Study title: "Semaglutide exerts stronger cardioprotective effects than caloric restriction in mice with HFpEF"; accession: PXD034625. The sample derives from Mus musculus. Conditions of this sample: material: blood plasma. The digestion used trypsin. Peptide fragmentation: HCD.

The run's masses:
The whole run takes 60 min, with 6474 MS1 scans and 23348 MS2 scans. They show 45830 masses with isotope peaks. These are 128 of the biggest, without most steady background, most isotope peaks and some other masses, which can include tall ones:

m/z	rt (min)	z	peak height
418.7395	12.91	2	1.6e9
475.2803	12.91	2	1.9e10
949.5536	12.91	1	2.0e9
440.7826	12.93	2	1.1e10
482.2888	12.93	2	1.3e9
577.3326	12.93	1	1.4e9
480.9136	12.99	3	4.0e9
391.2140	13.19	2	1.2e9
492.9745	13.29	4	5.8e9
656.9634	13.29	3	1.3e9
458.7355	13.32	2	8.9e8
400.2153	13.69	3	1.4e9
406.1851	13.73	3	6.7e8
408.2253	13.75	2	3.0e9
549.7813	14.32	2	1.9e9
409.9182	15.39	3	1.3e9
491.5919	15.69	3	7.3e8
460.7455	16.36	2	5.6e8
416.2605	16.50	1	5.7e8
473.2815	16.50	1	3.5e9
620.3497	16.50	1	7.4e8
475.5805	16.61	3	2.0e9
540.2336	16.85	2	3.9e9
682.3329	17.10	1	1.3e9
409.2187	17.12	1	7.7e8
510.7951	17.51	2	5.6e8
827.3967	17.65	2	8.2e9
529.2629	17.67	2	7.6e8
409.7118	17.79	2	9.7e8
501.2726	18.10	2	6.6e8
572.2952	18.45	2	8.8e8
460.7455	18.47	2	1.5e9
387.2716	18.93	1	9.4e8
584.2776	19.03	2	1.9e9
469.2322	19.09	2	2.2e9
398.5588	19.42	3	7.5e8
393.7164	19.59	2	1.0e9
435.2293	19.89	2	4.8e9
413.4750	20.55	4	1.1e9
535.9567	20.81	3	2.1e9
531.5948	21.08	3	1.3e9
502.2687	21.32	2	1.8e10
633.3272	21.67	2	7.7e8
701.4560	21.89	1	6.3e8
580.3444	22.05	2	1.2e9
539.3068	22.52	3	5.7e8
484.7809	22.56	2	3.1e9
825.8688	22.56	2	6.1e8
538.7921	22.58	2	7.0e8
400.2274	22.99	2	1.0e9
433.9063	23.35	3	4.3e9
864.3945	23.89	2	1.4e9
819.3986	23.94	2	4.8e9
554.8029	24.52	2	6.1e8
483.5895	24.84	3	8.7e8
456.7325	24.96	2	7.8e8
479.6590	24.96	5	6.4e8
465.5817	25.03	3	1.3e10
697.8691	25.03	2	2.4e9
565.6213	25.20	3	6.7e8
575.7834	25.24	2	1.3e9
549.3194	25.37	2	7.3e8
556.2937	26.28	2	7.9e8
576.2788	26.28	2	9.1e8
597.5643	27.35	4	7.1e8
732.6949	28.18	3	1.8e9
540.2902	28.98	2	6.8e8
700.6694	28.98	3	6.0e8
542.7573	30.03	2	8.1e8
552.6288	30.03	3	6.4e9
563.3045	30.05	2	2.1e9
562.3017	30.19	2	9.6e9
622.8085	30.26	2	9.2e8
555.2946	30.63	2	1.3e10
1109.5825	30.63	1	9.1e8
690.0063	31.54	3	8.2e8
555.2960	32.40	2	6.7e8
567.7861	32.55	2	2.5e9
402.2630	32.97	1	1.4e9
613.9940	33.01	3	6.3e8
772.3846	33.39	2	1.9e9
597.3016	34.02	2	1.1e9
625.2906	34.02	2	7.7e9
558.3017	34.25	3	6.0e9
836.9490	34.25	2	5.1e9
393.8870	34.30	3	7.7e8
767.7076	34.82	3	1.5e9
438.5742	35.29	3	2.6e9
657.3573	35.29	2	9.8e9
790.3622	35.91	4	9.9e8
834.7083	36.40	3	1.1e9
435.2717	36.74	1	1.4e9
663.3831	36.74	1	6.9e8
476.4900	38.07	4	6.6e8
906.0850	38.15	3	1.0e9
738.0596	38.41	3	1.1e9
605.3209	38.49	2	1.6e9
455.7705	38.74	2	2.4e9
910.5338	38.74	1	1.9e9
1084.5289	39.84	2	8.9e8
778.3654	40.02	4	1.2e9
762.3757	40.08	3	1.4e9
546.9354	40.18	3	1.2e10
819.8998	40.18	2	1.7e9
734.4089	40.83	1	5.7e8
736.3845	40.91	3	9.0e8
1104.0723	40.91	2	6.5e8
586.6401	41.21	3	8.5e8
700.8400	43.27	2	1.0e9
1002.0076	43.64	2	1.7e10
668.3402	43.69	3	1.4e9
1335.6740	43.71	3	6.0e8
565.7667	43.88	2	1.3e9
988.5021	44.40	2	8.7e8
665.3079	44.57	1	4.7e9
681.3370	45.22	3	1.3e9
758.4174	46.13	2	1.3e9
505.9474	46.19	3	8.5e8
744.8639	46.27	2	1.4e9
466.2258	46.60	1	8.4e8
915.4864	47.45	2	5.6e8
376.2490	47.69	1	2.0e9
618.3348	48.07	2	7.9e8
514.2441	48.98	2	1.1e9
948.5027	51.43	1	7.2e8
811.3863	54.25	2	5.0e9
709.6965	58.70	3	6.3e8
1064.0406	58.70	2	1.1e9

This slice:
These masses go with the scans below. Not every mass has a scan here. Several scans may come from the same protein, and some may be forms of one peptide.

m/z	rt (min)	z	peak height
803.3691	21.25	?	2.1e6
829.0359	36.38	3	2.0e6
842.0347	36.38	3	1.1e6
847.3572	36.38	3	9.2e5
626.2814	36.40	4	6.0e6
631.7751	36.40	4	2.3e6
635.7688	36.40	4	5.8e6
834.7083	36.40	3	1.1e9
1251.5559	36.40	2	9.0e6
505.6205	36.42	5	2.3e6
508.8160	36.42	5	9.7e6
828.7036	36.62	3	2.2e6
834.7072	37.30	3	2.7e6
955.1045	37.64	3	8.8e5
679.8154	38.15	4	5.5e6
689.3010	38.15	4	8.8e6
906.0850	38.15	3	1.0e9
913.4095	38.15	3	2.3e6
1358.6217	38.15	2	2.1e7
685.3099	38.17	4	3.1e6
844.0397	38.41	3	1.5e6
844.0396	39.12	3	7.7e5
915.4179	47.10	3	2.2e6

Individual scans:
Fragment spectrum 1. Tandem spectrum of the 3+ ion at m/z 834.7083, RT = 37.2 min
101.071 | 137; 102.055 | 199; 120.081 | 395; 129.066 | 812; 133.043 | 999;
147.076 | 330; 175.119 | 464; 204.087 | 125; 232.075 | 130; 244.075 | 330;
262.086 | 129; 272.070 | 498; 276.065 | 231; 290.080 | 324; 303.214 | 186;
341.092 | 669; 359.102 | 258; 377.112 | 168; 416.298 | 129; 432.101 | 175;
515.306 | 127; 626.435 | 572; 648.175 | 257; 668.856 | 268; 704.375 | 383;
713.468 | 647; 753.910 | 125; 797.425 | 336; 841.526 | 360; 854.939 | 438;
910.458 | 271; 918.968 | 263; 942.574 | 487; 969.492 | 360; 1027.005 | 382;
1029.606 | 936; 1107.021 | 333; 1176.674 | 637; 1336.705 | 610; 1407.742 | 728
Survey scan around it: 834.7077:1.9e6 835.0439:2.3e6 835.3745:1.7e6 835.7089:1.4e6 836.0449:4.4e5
Hits:
#1 EC[+57.0215]C[+57.0215]DTQDSVAC[+57.0215]FSTQSPLLKR: 99%
Protein: Vitamin D-binding protein (Gc, P21614)
Peak assignments: 101.07 is Imm-Q; 102.06 is a1; 120.08 is Imm-F; 133.04 is Imm-C(cam); 175.12 is y1; 232.08 is AC[+57.0215] internal; 262.09 is a2; 272.07 is b2-H2O; 276.07 is C[+57.0215]D internal; 290.08 is b2; 303.21 is y2; 359.10 is C[+57.0215]DT-H2O internal; 377.11 is C[+57.0215]DT internal; 416.30 is y3; 432.10 is b3-H2O; 515.31 is y9^2; 626.44 is y5; 648.18 is b5-H2O; 668.86 is y11^2; 704.38 is y12^2; 713.47 is y6; 753.91 is y13^2; 797.43 is y14^2; 841.53 is y7; 854.94 is y15^2; 910.46 is y16-NH3^2; 918.97 is y16^2; 942.57 is y8; 969.49 is y17^2; 1027.01 is y18^2; 1029.61 is y9; 1107.02 is y19^2; 1176.67 is y10; 1336.71 is y11; 1407.74 is y12

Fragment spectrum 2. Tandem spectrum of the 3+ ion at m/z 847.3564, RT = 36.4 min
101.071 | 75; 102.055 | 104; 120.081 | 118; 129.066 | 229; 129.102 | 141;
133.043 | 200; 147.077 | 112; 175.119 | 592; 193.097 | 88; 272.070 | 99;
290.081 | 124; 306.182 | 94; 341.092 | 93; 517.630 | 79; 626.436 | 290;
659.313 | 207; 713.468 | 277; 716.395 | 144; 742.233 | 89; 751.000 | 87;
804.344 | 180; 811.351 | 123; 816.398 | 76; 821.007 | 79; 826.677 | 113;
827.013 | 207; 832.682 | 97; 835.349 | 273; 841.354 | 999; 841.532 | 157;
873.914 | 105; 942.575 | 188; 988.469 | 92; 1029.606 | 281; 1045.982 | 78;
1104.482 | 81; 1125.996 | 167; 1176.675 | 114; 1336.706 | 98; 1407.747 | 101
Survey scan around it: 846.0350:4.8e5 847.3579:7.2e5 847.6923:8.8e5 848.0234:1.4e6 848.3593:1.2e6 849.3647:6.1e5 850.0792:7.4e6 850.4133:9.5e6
Against scan 1, this peptide measures about 37.94 Da heavier. The peaks in common include that scan's y5, y6, y7, y8, y9, y10, y11 and y12. Shifted by that mass, divided by the ion's charge: that scan's y15^2 to 873.91, y17^2 to 988.47, y18^2 to 1045.98, y19^2 to 1126.00.
Hits:
#1 EC[+57.0215]C[+57.0215]DTQDSVAC[+57.0215]FSTQSPLLKR plus a calcium ion in place of two protons (+37.947 Da), site not determined: 90%
Protein: Vitamin D-binding protein (Gc, P21614)
Peak assignments: 101.07 is Imm-Q; 102.06 is a1; 120.08 is Imm-F; 133.04 is Imm-C(cam); 175.12 is y1; 272.07 is b2-H2O; 290.08 is b2; 626.44 is y5; 713.47 is y6; 751.00 is y19^3; 804.34 is y20^3; 841.35 is p-H2O^3; 841.53 is y7; 873.91 is y15^2; 942.58 is y8; 988.47 is y17^2; 1029.61 is y9; 1045.98 is y18^2; 1126.00 is y19^2; 1176.68 is y10; 1336.71 is y11; 1407.75 is y12

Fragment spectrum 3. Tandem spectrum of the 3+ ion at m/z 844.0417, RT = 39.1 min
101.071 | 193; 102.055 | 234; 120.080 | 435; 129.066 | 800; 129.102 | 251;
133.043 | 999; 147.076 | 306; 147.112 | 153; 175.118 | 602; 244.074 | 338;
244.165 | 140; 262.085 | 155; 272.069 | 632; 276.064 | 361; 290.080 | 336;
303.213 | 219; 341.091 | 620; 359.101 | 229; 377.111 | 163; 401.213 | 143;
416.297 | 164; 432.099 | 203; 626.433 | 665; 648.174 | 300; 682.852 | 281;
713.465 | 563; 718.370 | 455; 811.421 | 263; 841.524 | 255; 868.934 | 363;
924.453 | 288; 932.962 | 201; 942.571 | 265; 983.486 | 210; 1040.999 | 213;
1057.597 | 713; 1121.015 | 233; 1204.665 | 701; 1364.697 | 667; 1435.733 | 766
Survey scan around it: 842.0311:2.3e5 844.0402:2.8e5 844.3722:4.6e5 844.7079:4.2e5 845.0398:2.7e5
Compared with scan 1, this peptide measures about 28.00 Da heavier. The peaks in common include scan 1's b2, y1, y2, y3, y5, y6, y7 and y8. Moved by the same mass, divided by the ion's charge: that scan's y9 to 1057.60, y10 to 1204.67, y11 to 1364.70, y11^2 to 682.85, y12 to 1435.73.
Hits:
#1 EC[+57.0215]C[+57.0215]DTQDSVAC[+57.0215]FS[+27.9949]TQSPLLKR: 90%
Protein: Vitamin D-binding protein (Gc, P21614)
Peak assignments: 101.07 is Imm-Q; 102.06 is a1; 120.08 is Imm-F; 133.04 is Imm-C(cam); 175.12 is y1; 262.09 is a2; 272.07 is b2-H2O; 276.06 is C[+57.0215]D internal; 290.08 is b2; 303.21 is y2; 359.10 is C[+57.0215]DT-H2O internal; 377.11 is C[+57.0215]DT internal; 416.30 is y3; 432.10 is b3-H2O; 626.43 is y5; 648.17 is b5-H2O; 682.85 is y11^2; 713.47 is y6; 718.37 is y12^2; 811.42 is y14^2; 841.52 is y7; 868.93 is y15^2; 924.45 is y16-NH3^2; 932.96 is y16^2; 942.57 is y8; 983.49 is y17^2; 1041.00 is y18^2; 1057.60 is y9; 1121.02 is y19^2; 1204.67 is y10; 1364.70 is y11; 1435.73 is y12

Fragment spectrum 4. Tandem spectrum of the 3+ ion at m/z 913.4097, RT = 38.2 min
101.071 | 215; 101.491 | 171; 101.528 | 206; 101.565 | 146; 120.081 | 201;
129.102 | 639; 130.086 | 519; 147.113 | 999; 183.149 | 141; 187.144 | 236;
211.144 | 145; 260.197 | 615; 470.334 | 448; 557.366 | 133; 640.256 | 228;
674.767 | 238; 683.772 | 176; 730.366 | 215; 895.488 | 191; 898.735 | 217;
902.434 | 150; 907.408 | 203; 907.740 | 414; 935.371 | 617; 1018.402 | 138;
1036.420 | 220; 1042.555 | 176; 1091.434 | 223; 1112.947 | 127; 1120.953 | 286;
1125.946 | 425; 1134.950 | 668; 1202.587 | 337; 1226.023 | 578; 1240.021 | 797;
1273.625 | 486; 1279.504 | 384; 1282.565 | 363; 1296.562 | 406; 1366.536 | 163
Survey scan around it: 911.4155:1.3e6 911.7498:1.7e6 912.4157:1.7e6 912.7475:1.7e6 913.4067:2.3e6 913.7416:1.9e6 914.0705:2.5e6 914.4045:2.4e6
Hits: no reliable match

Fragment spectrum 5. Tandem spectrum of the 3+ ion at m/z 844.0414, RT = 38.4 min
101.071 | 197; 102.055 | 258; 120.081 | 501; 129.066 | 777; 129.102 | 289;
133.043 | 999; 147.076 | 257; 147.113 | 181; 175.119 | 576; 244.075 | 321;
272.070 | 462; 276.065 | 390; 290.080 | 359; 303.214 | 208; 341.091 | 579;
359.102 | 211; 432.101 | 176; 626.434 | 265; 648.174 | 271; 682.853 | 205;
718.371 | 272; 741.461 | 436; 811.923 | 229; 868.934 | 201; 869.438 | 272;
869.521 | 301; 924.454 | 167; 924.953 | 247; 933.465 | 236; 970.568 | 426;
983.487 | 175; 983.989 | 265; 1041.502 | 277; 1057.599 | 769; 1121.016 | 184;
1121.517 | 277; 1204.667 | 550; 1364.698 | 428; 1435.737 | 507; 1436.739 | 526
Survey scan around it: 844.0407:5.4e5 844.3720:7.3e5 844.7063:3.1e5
Same precursor as scan 3. A modification may sit on another residue here, which would move the fragments between the two sites. The peaks in common include that scan's y10, y11, y11^2, y12, y12^2, y15^2, y17^2 and y19^2.
Hits:
#1 EC[+57.0215]C[+57.0215]DTQDSVAC[+57.0215]FSTQS[+27.9949]PLLKR: 90%
Protein: Vitamin D-binding protein (Gc, P21614)
Peak assignments: 101.07 is Imm-Q; 102.06 is a1; 120.08 is Imm-F; 133.04 is Imm-C(cam); 175.12 is y1; 272.07 is b2-H2O; 276.07 is C[+57.0215]D internal; 290.08 is b2; 303.21 is y2; 432.10 is b3-H2O; 626.43 is y5; 648.17 is b5-H2O; 682.85 is y11^2; 718.37 is y12^2; 741.46 is y6; 868.93 is y15^2; 869.44 is y15^2 iso1; 869.52 is y7; 924.45 is y16-NH3^2; 924.95 is y16-NH3^2 iso1; 970.57 is y8; 983.49 is y17^2; 983.99 is y17^2 iso1; 1057.60 is y9; 1121.02 is y19^2; 1121.52 is y19^2 iso1; 1204.67 is y10; 1364.70 is y11; 1435.74 is y12; 1436.74 is y12 iso1

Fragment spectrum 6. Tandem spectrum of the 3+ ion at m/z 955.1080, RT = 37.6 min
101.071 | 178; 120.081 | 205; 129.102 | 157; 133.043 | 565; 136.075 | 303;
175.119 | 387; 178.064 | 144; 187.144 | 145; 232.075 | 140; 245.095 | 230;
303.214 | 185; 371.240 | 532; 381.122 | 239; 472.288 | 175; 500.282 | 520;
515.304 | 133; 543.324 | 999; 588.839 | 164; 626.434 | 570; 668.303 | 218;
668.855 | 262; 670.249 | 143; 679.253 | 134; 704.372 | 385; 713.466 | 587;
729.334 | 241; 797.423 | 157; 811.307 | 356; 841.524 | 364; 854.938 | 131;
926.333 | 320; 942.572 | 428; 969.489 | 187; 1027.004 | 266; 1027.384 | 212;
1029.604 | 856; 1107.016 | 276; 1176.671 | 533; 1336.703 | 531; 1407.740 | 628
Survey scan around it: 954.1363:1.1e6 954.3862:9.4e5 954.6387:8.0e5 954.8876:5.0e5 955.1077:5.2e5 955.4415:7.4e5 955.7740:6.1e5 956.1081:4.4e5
Compared with scan 1, the neutral mass is about 361.20 Da heavier. Shared peaks include that scan's y11^2, y12, y12^2, y14^2, y15^2, y17^2, y18^2 and y19^2.
Hits:
#1 TLREC[+47.9847]C[+57.0215]DTQDSVAC[+57.0215]FSTQSPLLKR: 90%
Protein: Vitamin D-binding protein (Gc, P21614)
Peak assignments: 101.07 is Imm-Q; 120.08 is Imm-F; 133.04 is Imm-C(cam); 175.12 is y1; 187.14 is a2; 232.08 is AC[+57.0215] internal; 303.21 is y2; 371.24 is b3; 472.29 is a4; 500.28 is b4; 515.30 is y9^2; 588.84 is y10^2; 626.43 is y5; 668.86 is y11^2; 670.25 is b11-H2O^2; 679.25 is b11^2; 704.37 is y12^2; 713.47 is y6; 797.42 is y14^2; 811.31 is b6; 841.52 is y7; 854.94 is y15^2; 926.33 is b7; 942.57 is y8; 969.49 is y17^2; 1027.00 is y18^2; 1027.38 is b8; 1029.60 is y9; 1107.02 is y19^2; 1176.67 is y10; 1336.70 is y11; 1407.74 is y12

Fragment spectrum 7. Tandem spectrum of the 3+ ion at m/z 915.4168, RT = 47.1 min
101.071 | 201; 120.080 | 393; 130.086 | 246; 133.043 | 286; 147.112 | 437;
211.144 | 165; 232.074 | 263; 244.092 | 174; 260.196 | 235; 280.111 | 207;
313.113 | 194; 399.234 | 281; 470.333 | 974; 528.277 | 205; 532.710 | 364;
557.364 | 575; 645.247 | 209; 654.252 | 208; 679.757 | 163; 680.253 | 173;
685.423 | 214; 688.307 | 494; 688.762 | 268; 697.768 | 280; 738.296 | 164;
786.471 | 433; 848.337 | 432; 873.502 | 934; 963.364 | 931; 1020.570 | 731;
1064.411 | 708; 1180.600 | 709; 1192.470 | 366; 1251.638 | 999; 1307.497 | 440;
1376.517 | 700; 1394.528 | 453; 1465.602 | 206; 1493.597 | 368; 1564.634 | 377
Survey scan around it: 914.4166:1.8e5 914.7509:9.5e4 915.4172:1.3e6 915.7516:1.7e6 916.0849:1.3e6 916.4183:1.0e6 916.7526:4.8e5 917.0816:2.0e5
Hits:
#1 [+27.9949]-TLREC[+57.0215]C[+57.0215]DTQDSVAC[+57.0215]FSTQSPLLK: 85%
Protein: Vitamin D-binding protein (Gc, P21614)
Peak assignments: 101.07 is Imm-Q; 120.08 is Imm-F; 130.09 is y1-NH3; 133.04 is Imm-C(cam); 147.11 is y1; 211.14 is PL internal; 232.07 is AC[+57.0215] internal; 244.09 is QD internal; 260.20 is y2; 399.23 is b3; 470.33 is y4; 528.28 is b4; 532.71 is b8^2; 557.36 is y5; 645.25 is b10-H2O^2; 654.25 is b10^2; 685.42 is y6; 688.31 is b5; 688.76 is b11-H2O^2; 697.77 is b11^2; 738.30 is b12-H2O^2; 786.47 is y7; 848.34 is b6; 873.50 is y8; 963.36 is b7; 1020.57 is y9; 1064.41 is b8; 1180.60 is y10; 1192.47 is b9; 1251.64 is y11; 1307.50 is b10; 1376.52 is b11-H2O; 1394.53 is b11; 1465.60 is a12; 1493.60 is b12; 1564.63 is b13

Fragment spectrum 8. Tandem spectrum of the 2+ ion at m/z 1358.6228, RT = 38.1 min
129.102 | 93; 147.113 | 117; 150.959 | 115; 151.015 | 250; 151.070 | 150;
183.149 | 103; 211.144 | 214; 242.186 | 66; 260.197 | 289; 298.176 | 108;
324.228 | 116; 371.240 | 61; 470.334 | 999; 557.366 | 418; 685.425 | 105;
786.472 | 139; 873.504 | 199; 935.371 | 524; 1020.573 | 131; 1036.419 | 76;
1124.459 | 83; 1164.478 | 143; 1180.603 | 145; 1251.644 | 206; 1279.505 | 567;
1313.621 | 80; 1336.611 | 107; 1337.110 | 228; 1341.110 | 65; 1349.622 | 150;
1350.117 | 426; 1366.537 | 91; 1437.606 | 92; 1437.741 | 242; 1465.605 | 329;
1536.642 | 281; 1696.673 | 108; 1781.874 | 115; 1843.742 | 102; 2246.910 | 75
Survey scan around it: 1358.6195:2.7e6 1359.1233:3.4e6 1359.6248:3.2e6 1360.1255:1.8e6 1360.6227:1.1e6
Compared with scan 7, the neutral mass is about 28.00 Da lighter. The peaks in common include scan 7's y4, y5, y6, y7, y8, y9, y10 and y11. Shifted by that mass: that scan's b3 to 371.24, b7 to 935.37, b8 to 1036.42, b9 to 1164.48, b10 to 1279.51.
Hits:
#1 TLREC[+57.0215]C[+57.0215]DTQDSVAC[+57.0215]FSTQSPLLK: 99%
Protein: Vitamin D-binding protein (Gc, P21614)
Peak assignments: 129.10 is y1-H2O; 147.11 is y1; 183.15 is PL-CO internal; 211.14 is PL internal; 242.19 is y2-H2O; 260.20 is y2; 298.18 is SPL internal; 324.23 is PLL internal; 371.24 is b3; 470.33 is y4; 557.37 is y5; 685.43 is y6; 786.47 is y7; 873.50 is y8; 935.37 is b7; 1020.57 is y9; 1036.42 is b8; 1164.48 is b9; 1180.60 is y10; 1251.64 is y11; 1279.51 is b10; 1349.62 is p-H2O^2; 1350.12 is p-NH3^2; 1366.54 is b11; 1437.61 is a12; 1437.74 is y13; 1465.61 is b12; 1536.64 is b13; 1696.67 is b14; 1781.87 is y16; 1843.74 is b15; 2246.91 is b19

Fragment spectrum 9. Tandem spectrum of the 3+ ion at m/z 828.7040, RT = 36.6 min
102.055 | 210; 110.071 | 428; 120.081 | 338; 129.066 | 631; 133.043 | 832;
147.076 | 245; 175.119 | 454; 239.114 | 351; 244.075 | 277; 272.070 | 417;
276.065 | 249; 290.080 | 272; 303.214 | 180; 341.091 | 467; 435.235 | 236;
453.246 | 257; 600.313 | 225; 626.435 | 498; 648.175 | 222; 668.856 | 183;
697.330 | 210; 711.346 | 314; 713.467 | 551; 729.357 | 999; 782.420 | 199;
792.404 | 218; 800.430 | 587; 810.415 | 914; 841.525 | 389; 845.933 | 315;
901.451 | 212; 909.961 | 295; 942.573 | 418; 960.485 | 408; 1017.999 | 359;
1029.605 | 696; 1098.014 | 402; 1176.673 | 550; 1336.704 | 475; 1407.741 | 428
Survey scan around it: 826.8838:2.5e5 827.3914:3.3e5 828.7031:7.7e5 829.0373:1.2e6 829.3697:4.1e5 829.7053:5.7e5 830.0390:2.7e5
Relative to scan 1, the neutral mass is about 18.01 Da lighter. Shared peaks include scan 1's y6, y7, y8, y9, y10, y11, y11^2 and y12. Moved by the same mass, divided by the ion's charge: that scan's y15^2 to 845.93, y16^2 to 909.96, y17^2 to 960.49, y18^2 to 1018.00, y19^2 to 1098.01.
Hits:
#1 EC[+57.0215]C[+57.0215]DTQD[-18.0106]SVAC[+57.0215]FSTQSPLLKR: 55%
#2 EC[+57.0215]C[+57.0215]DTQDS[-18.0106]VAC[+57.0215]FSTQSPLLKR: 30%
Protein: Vitamin D-binding protein (Gc, P21614)
Peak assignments (first sequence): 102.06 is a1; 120.08 is Imm-F; 133.04 is Imm-C(cam); 175.12 is y1; 272.07 is b2-H2O; 276.07 is C[+57.0215]D internal; 290.08 is b2; 303.21 is y2; 626.44 is y5; 648.18 is b5-H2O; 668.86 is y11^2; 713.47 is y6; 841.53 is y7; 845.93 is y15^2; 901.45 is y16-NH3^2; 909.96 is y16^2; 942.57 is y8; 960.49 is y17^2; 1018.00 is y18^2; 1029.61 is y9; 1098.01 is y19^2; 1176.67 is y10; 1336.70 is y11; 1407.74 is y12

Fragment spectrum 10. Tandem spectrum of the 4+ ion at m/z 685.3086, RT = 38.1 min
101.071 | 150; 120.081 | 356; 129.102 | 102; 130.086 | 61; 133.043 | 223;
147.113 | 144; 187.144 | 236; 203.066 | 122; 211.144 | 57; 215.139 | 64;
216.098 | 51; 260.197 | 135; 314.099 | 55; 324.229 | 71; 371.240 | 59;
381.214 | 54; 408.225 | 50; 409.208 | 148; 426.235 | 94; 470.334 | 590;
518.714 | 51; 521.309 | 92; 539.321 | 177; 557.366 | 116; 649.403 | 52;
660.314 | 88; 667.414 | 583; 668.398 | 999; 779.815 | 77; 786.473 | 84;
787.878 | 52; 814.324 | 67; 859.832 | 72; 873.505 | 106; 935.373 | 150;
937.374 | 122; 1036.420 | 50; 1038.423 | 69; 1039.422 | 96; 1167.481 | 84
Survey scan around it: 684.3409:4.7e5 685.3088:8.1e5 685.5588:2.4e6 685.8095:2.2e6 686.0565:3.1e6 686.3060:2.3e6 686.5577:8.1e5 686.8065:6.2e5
Relative to scan 8, the neutral mass is about 21.97 Da heavier. The peaks in common include that scan's b7, b8, y1, y2, y4, y5, y7 and y8.
Hits:
#1 TLREC[+57.0215]C[+57.0215]DTQDSVAC[+57.0215]FSTQSPLLK + a sodium ion in place of a proton (+21.982 Da) (site open): 90%
Protein: Vitamin D-binding protein (Gc, P21614)
Peak assignments: 101.07 is Imm-Q; 120.08 is Imm-F; 129.10 is y1-H2O; 130.09 is y1-NH3; 133.04 is Imm-C(cam); 147.11 is y1; 187.14 is y3^2; 211.14 is PL internal; 215.14 is b2; 216.10 is QS internal; 260.20 is y2; 324.23 is PLL internal; 371.24 is b3; 426.24 is QSPL internal; 470.33 is y4; 518.71 is b8^2; 557.37 is y5; 660.31 is b5; 667.41 is y6-H2O; 668.40 is y6-NH3; 779.82 is b13^2; 786.47 is y7; 787.88 is y14^2; 859.83 is b14^2; 873.51 is y8; 935.37 is b7; 1036.42 is b8

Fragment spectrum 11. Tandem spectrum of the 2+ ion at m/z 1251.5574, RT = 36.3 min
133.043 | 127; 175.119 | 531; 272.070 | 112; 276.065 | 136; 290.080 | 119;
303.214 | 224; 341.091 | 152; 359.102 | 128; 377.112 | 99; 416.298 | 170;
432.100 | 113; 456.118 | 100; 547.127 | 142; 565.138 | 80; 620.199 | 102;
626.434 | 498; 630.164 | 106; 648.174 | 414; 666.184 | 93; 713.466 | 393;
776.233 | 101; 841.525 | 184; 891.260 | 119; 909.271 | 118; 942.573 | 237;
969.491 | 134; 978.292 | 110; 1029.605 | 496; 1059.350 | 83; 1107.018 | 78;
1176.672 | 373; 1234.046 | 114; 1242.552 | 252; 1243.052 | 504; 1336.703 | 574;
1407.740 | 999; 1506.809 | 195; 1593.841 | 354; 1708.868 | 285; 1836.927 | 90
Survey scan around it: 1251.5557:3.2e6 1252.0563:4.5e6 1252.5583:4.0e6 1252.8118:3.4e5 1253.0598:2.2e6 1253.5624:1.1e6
The same neutral mass as scan 1, at another charge. Shared peaks include that scan's y7, y8, y9, y10, y11, y12, y17^2 and y19^2.
Hits:
#1 EC[+57.0215]C[+57.0215]DTQDSVAC[+57.0215]FSTQSPLLKR: 99%
Protein: Vitamin D-binding protein (Gc, P21614)
Peak assignments: 133.04 is Imm-C(cam); 175.12 is y1; 272.07 is b2-H2O; 276.07 is C[+57.0215]D internal; 290.08 is b2; 303.21 is y2; 359.10 is C[+57.0215]DT-H2O internal; 377.11 is C[+57.0215]DT internal; 416.30 is y3; 432.10 is b3-H2O; 547.13 is b4-H2O; 565.14 is b4; 626.43 is y5; 648.17 is b5-H2O; 666.18 is b5; 713.47 is y6; 776.23 is b6-H2O; 841.53 is y7; 891.26 is b7-H2O; 909.27 is b7; 942.57 is y8; 969.49 is y17^2; 978.29 is b8-H2O; 1029.61 is y9; 1107.02 is y19^2; 1176.67 is y10; 1242.55 is p-H2O^2; 1243.05 is p-NH3^2; 1336.70 is y11; 1407.74 is y12; 1506.81 is y13; 1593.84 is y14; 1708.87 is y15; 1836.93 is y16

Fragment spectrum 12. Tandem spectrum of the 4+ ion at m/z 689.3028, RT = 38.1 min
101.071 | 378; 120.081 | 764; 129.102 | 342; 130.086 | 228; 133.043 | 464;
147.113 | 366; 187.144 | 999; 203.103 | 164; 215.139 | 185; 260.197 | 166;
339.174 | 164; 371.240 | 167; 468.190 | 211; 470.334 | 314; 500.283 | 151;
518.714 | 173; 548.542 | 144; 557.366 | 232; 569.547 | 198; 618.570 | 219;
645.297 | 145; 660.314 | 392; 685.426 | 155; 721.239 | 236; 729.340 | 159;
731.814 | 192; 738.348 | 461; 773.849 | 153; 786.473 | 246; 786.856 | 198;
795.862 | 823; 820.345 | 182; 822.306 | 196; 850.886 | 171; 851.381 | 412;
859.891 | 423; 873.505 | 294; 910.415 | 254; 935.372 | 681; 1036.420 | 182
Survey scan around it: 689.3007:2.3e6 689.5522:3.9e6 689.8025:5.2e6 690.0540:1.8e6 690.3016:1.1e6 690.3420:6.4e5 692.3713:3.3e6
Hits: none found

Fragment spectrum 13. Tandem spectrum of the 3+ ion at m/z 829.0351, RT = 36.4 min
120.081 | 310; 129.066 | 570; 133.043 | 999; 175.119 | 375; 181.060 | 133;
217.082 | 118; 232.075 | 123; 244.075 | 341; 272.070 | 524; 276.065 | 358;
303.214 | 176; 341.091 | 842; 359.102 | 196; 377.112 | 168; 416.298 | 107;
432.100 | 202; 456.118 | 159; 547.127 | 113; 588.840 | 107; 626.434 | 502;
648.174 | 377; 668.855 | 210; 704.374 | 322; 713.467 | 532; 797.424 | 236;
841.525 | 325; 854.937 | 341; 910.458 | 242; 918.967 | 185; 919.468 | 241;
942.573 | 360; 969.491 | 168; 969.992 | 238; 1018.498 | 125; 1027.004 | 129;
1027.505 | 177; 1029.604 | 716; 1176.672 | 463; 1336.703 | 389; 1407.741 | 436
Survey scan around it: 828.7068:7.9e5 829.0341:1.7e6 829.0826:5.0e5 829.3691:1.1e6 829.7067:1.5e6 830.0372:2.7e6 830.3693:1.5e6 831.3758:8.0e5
Hits: unknown

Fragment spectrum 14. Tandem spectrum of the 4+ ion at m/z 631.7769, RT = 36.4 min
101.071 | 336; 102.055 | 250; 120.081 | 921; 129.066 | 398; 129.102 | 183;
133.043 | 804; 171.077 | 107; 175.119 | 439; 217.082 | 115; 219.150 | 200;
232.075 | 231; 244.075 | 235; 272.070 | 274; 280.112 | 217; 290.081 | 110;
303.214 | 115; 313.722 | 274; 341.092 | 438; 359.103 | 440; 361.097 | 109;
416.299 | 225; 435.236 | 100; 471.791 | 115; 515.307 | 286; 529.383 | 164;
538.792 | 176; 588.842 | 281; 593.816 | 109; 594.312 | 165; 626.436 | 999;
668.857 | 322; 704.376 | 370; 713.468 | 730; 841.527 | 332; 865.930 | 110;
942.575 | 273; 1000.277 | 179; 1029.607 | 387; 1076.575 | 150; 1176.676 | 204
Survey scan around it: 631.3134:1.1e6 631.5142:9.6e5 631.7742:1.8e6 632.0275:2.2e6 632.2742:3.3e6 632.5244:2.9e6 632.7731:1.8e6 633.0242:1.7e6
Compared with scan 1, the neutral mass is about 21.98 Da heavier. Shared peaks include scan 1's y6, y7, y8, y9, y9^2, y10, y11^2 and y12^2. Shifted by that mass, divided by the ion's charge: that scan's y15^2 to 865.93.
Hits:
#1 EC[+57.0215]C[+57.0215]DTQDSVAC[+57.0215]FSTQSPLLKR with a sodium ion in place of a proton (+21.982 Da); the site is not settled: 90%
Protein: Vitamin D-binding protein (Gc, P21614)
Peak assignments: 101.07 is Imm-Q; 102.06 is a1; 120.08 is Imm-F; 133.04 is Imm-C(cam); 175.12 is y1; 217.08 is DT internal; 232.08 is AC[+57.0215] internal; 272.07 is b2-H2O; 290.08 is b2; 303.21 is y2; 313.72 is y5^2; 416.30 is y3; 471.79 is y8^2; 515.31 is y9^2; 529.38 is y4; 588.84 is y10^2; 626.44 is y5; 668.86 is y11^2; 704.38 is y12^2; 713.47 is y6; 841.53 is y7; 865.93 is y15^2; 942.58 is y8; 1000.28 is b8-H2O; 1029.61 is y9; 1176.68 is y10

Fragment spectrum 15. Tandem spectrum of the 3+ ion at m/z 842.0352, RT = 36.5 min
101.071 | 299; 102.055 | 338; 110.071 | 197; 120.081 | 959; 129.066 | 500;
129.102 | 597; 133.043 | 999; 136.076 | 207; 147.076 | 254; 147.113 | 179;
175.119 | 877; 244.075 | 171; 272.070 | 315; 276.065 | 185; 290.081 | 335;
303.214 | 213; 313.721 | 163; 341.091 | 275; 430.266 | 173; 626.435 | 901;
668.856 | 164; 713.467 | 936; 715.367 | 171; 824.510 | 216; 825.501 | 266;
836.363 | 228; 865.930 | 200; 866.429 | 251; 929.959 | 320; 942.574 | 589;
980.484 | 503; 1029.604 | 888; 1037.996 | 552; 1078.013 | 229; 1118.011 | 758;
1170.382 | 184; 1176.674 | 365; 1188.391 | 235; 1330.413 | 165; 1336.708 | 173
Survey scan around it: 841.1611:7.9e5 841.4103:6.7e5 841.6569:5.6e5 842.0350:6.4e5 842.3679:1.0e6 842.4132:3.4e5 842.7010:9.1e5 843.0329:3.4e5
Same neutral mass as scan 14, at another charge and at about the same time. Recurring here: scan 14's y5, y5^2, y6, y8, y9, y10, y11^2 and y15^2.
Hits:
#1 EC[+57.0215]C[+57.0215]DTQDSVAC[+57.0215]FSTQSPLLKR, carrying a sodium ion in place of a proton (+21.982 Da) at an undetermined site: 90%
Protein: Vitamin D-binding protein (Gc, P21614)
Peak assignments: 101.07 is Imm-Q; 102.06 is a1; 120.08 is Imm-F; 133.04 is Imm-C(cam); 175.12 is y1; 272.07 is b2-H2O; 276.07 is C[+57.0215]D internal; 290.08 is b2; 303.21 is y2; 313.72 is y5^2; 626.44 is y5; 668.86 is y11^2; 713.47 is y6; 836.36 is p-NH3^3; 865.93 is y15^2; 866.43 is y15^2 iso1; 929.96 is y16^2; 942.57 is y8; 980.48 is y17^2; 1029.60 is y9; 1038.00 is y18^2; 1118.01 is y19^2; 1170.38 is b10-H2O; 1176.67 is y10; 1188.39 is b10; 1330.41 is b11-H2O; 1336.71 is y11

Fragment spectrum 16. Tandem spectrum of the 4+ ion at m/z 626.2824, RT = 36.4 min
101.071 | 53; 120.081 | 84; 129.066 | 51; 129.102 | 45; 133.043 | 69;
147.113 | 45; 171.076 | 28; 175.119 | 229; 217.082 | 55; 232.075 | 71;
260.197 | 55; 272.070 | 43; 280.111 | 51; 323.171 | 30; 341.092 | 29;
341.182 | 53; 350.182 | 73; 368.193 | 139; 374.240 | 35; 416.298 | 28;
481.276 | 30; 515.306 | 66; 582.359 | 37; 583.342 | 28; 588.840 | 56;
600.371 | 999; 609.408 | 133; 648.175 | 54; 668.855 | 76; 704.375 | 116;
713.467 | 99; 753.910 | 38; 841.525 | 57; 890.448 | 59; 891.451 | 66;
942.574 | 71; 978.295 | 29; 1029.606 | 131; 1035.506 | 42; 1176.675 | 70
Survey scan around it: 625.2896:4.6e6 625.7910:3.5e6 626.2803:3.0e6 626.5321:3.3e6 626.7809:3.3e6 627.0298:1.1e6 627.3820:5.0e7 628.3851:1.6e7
Same neutral mass as scan 11, at another charge and at about the same time. The peaks in common include that scan's y1, y3, y6, y7, y8, y9 and y10.
Hits:
#1 EC[+57.0215]C[+57.0215]DTQDSVAC[+57.0215]FSTQSPLLKR: 99%
Protein: Vitamin D-binding protein (Gc, P21614)
Peak assignments: 101.07 is Imm-Q; 120.08 is Imm-F; 133.04 is Imm-C(cam); 175.12 is y1; 272.07 is b2-H2O; 416.30 is y3; 515.31 is y9^2; 588.84 is y10^2; 609.41 is y5-NH3; 648.18 is b5-H2O; 668.86 is y11^2; 704.38 is y12^2; 713.47 is y6; 753.91 is y13^2; 841.53 is y7; 942.57 is y8; 978.30 is b8-H2O; 1029.61 is y9; 1176.68 is y10

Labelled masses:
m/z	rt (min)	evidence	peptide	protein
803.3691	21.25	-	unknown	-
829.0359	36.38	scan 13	unknown	-
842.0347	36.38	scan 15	EC[+57.0215]C[+57.0215]DTQDSVAC[+57.0215]FSTQSPLLKR with a sodium ion in place of a proton (+21.982 Da); the site is not settled	Gc
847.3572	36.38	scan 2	EC[+57.0215]C[+57.0215]DTQDSVAC[+57.0215]FSTQSPLLKR with a calcium ion in place of two protons (+37.947 Da); the site is not settled	Gc
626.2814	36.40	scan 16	EC[+57.0215]C[+57.0215]DTQDSVAC[+57.0215]FSTQSPLLKR	Gc
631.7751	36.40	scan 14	EC[+57.0215]C[+57.0215]DTQDSVAC[+57.0215]FSTQSPLLKR with a sodium ion in place of a proton (+21.982 Da); the site is not settled	Gc
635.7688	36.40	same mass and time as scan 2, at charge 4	EC[+57.0215]C[+57.0215]DTQDSVAC[+57.0215]FSTQSPLLKR + a calcium ion in place of two protons (+37.947 Da) (site open)	Gc
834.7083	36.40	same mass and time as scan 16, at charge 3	EC[+57.0215]C[+57.0215]DTQDSVAC[+57.0215]FSTQSPLLKR	Gc
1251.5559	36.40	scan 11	EC[+57.0215]C[+57.0215]DTQDSVAC[+57.0215]FSTQSPLLKR	Gc
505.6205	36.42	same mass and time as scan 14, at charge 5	EC[+57.0215]C[+57.0215]DTQDSVAC[+57.0215]FSTQSPLLKR with a sodium ion in place of a proton (+21.982 Da); the site is not settled	Gc
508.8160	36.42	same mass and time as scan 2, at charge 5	EC[+57.0215]C[+57.0215]DTQDSVAC[+57.0215]FSTQSPLLKR with a calcium ion in place of two protons (+37.947 Da) (unlocalised)	Gc
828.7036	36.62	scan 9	EC[+57.0215]C[+57.0215]DTQD[-18.0106]SVAC[+57.0215]FSTQSPLLKR (site uncertain)	Gc
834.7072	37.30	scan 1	EC[+57.0215]C[+57.0215]DTQDSVAC[+57.0215]FSTQSPLLKR	Gc
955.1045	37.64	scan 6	TLREC[+47.9847]C[+57.0215]DTQDSVAC[+57.0215]FSTQSPLLKR	Gc
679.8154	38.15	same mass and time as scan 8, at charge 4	TLREC[+57.0215]C[+57.0215]DTQDSVAC[+57.0215]FSTQSPLLK	Gc
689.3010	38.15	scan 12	unknown	-
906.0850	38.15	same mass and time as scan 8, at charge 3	TLREC[+57.0215]C[+57.0215]DTQDSVAC[+57.0215]FSTQSPLLK	Gc
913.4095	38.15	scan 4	unknown	-
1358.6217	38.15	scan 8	TLREC[+57.0215]C[+57.0215]DTQDSVAC[+57.0215]FSTQSPLLK	Gc
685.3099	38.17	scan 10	TLREC[+57.0215]C[+57.0215]DTQDSVAC[+57.0215]FSTQSPLLK + a sodium ion in place of a proton (+21.982 Da) (site open)	Gc
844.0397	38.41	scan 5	EC[+57.0215]C[+57.0215]DTQDSVAC[+57.0215]FSTQS[+27.9949]PLLKR	Gc
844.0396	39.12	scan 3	EC[+57.0215]C[+57.0215]DTQDSVAC[+57.0215]FS[+27.9949]TQSPLLKR	Gc
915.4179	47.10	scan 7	[+27.9949]-TLREC[+57.0215]C[+57.0215]DTQDSVAC[+57.0215]FSTQSPLLK	Gc

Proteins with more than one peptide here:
- Scans 1, 2, 3, 5, 6, 7, 8, 9, 10, 11, 14, 15 and 16: 3 peptides of Vitamin D-binding protein (Gc, P21614). These scans cover residues 371-394 of its 476 residues.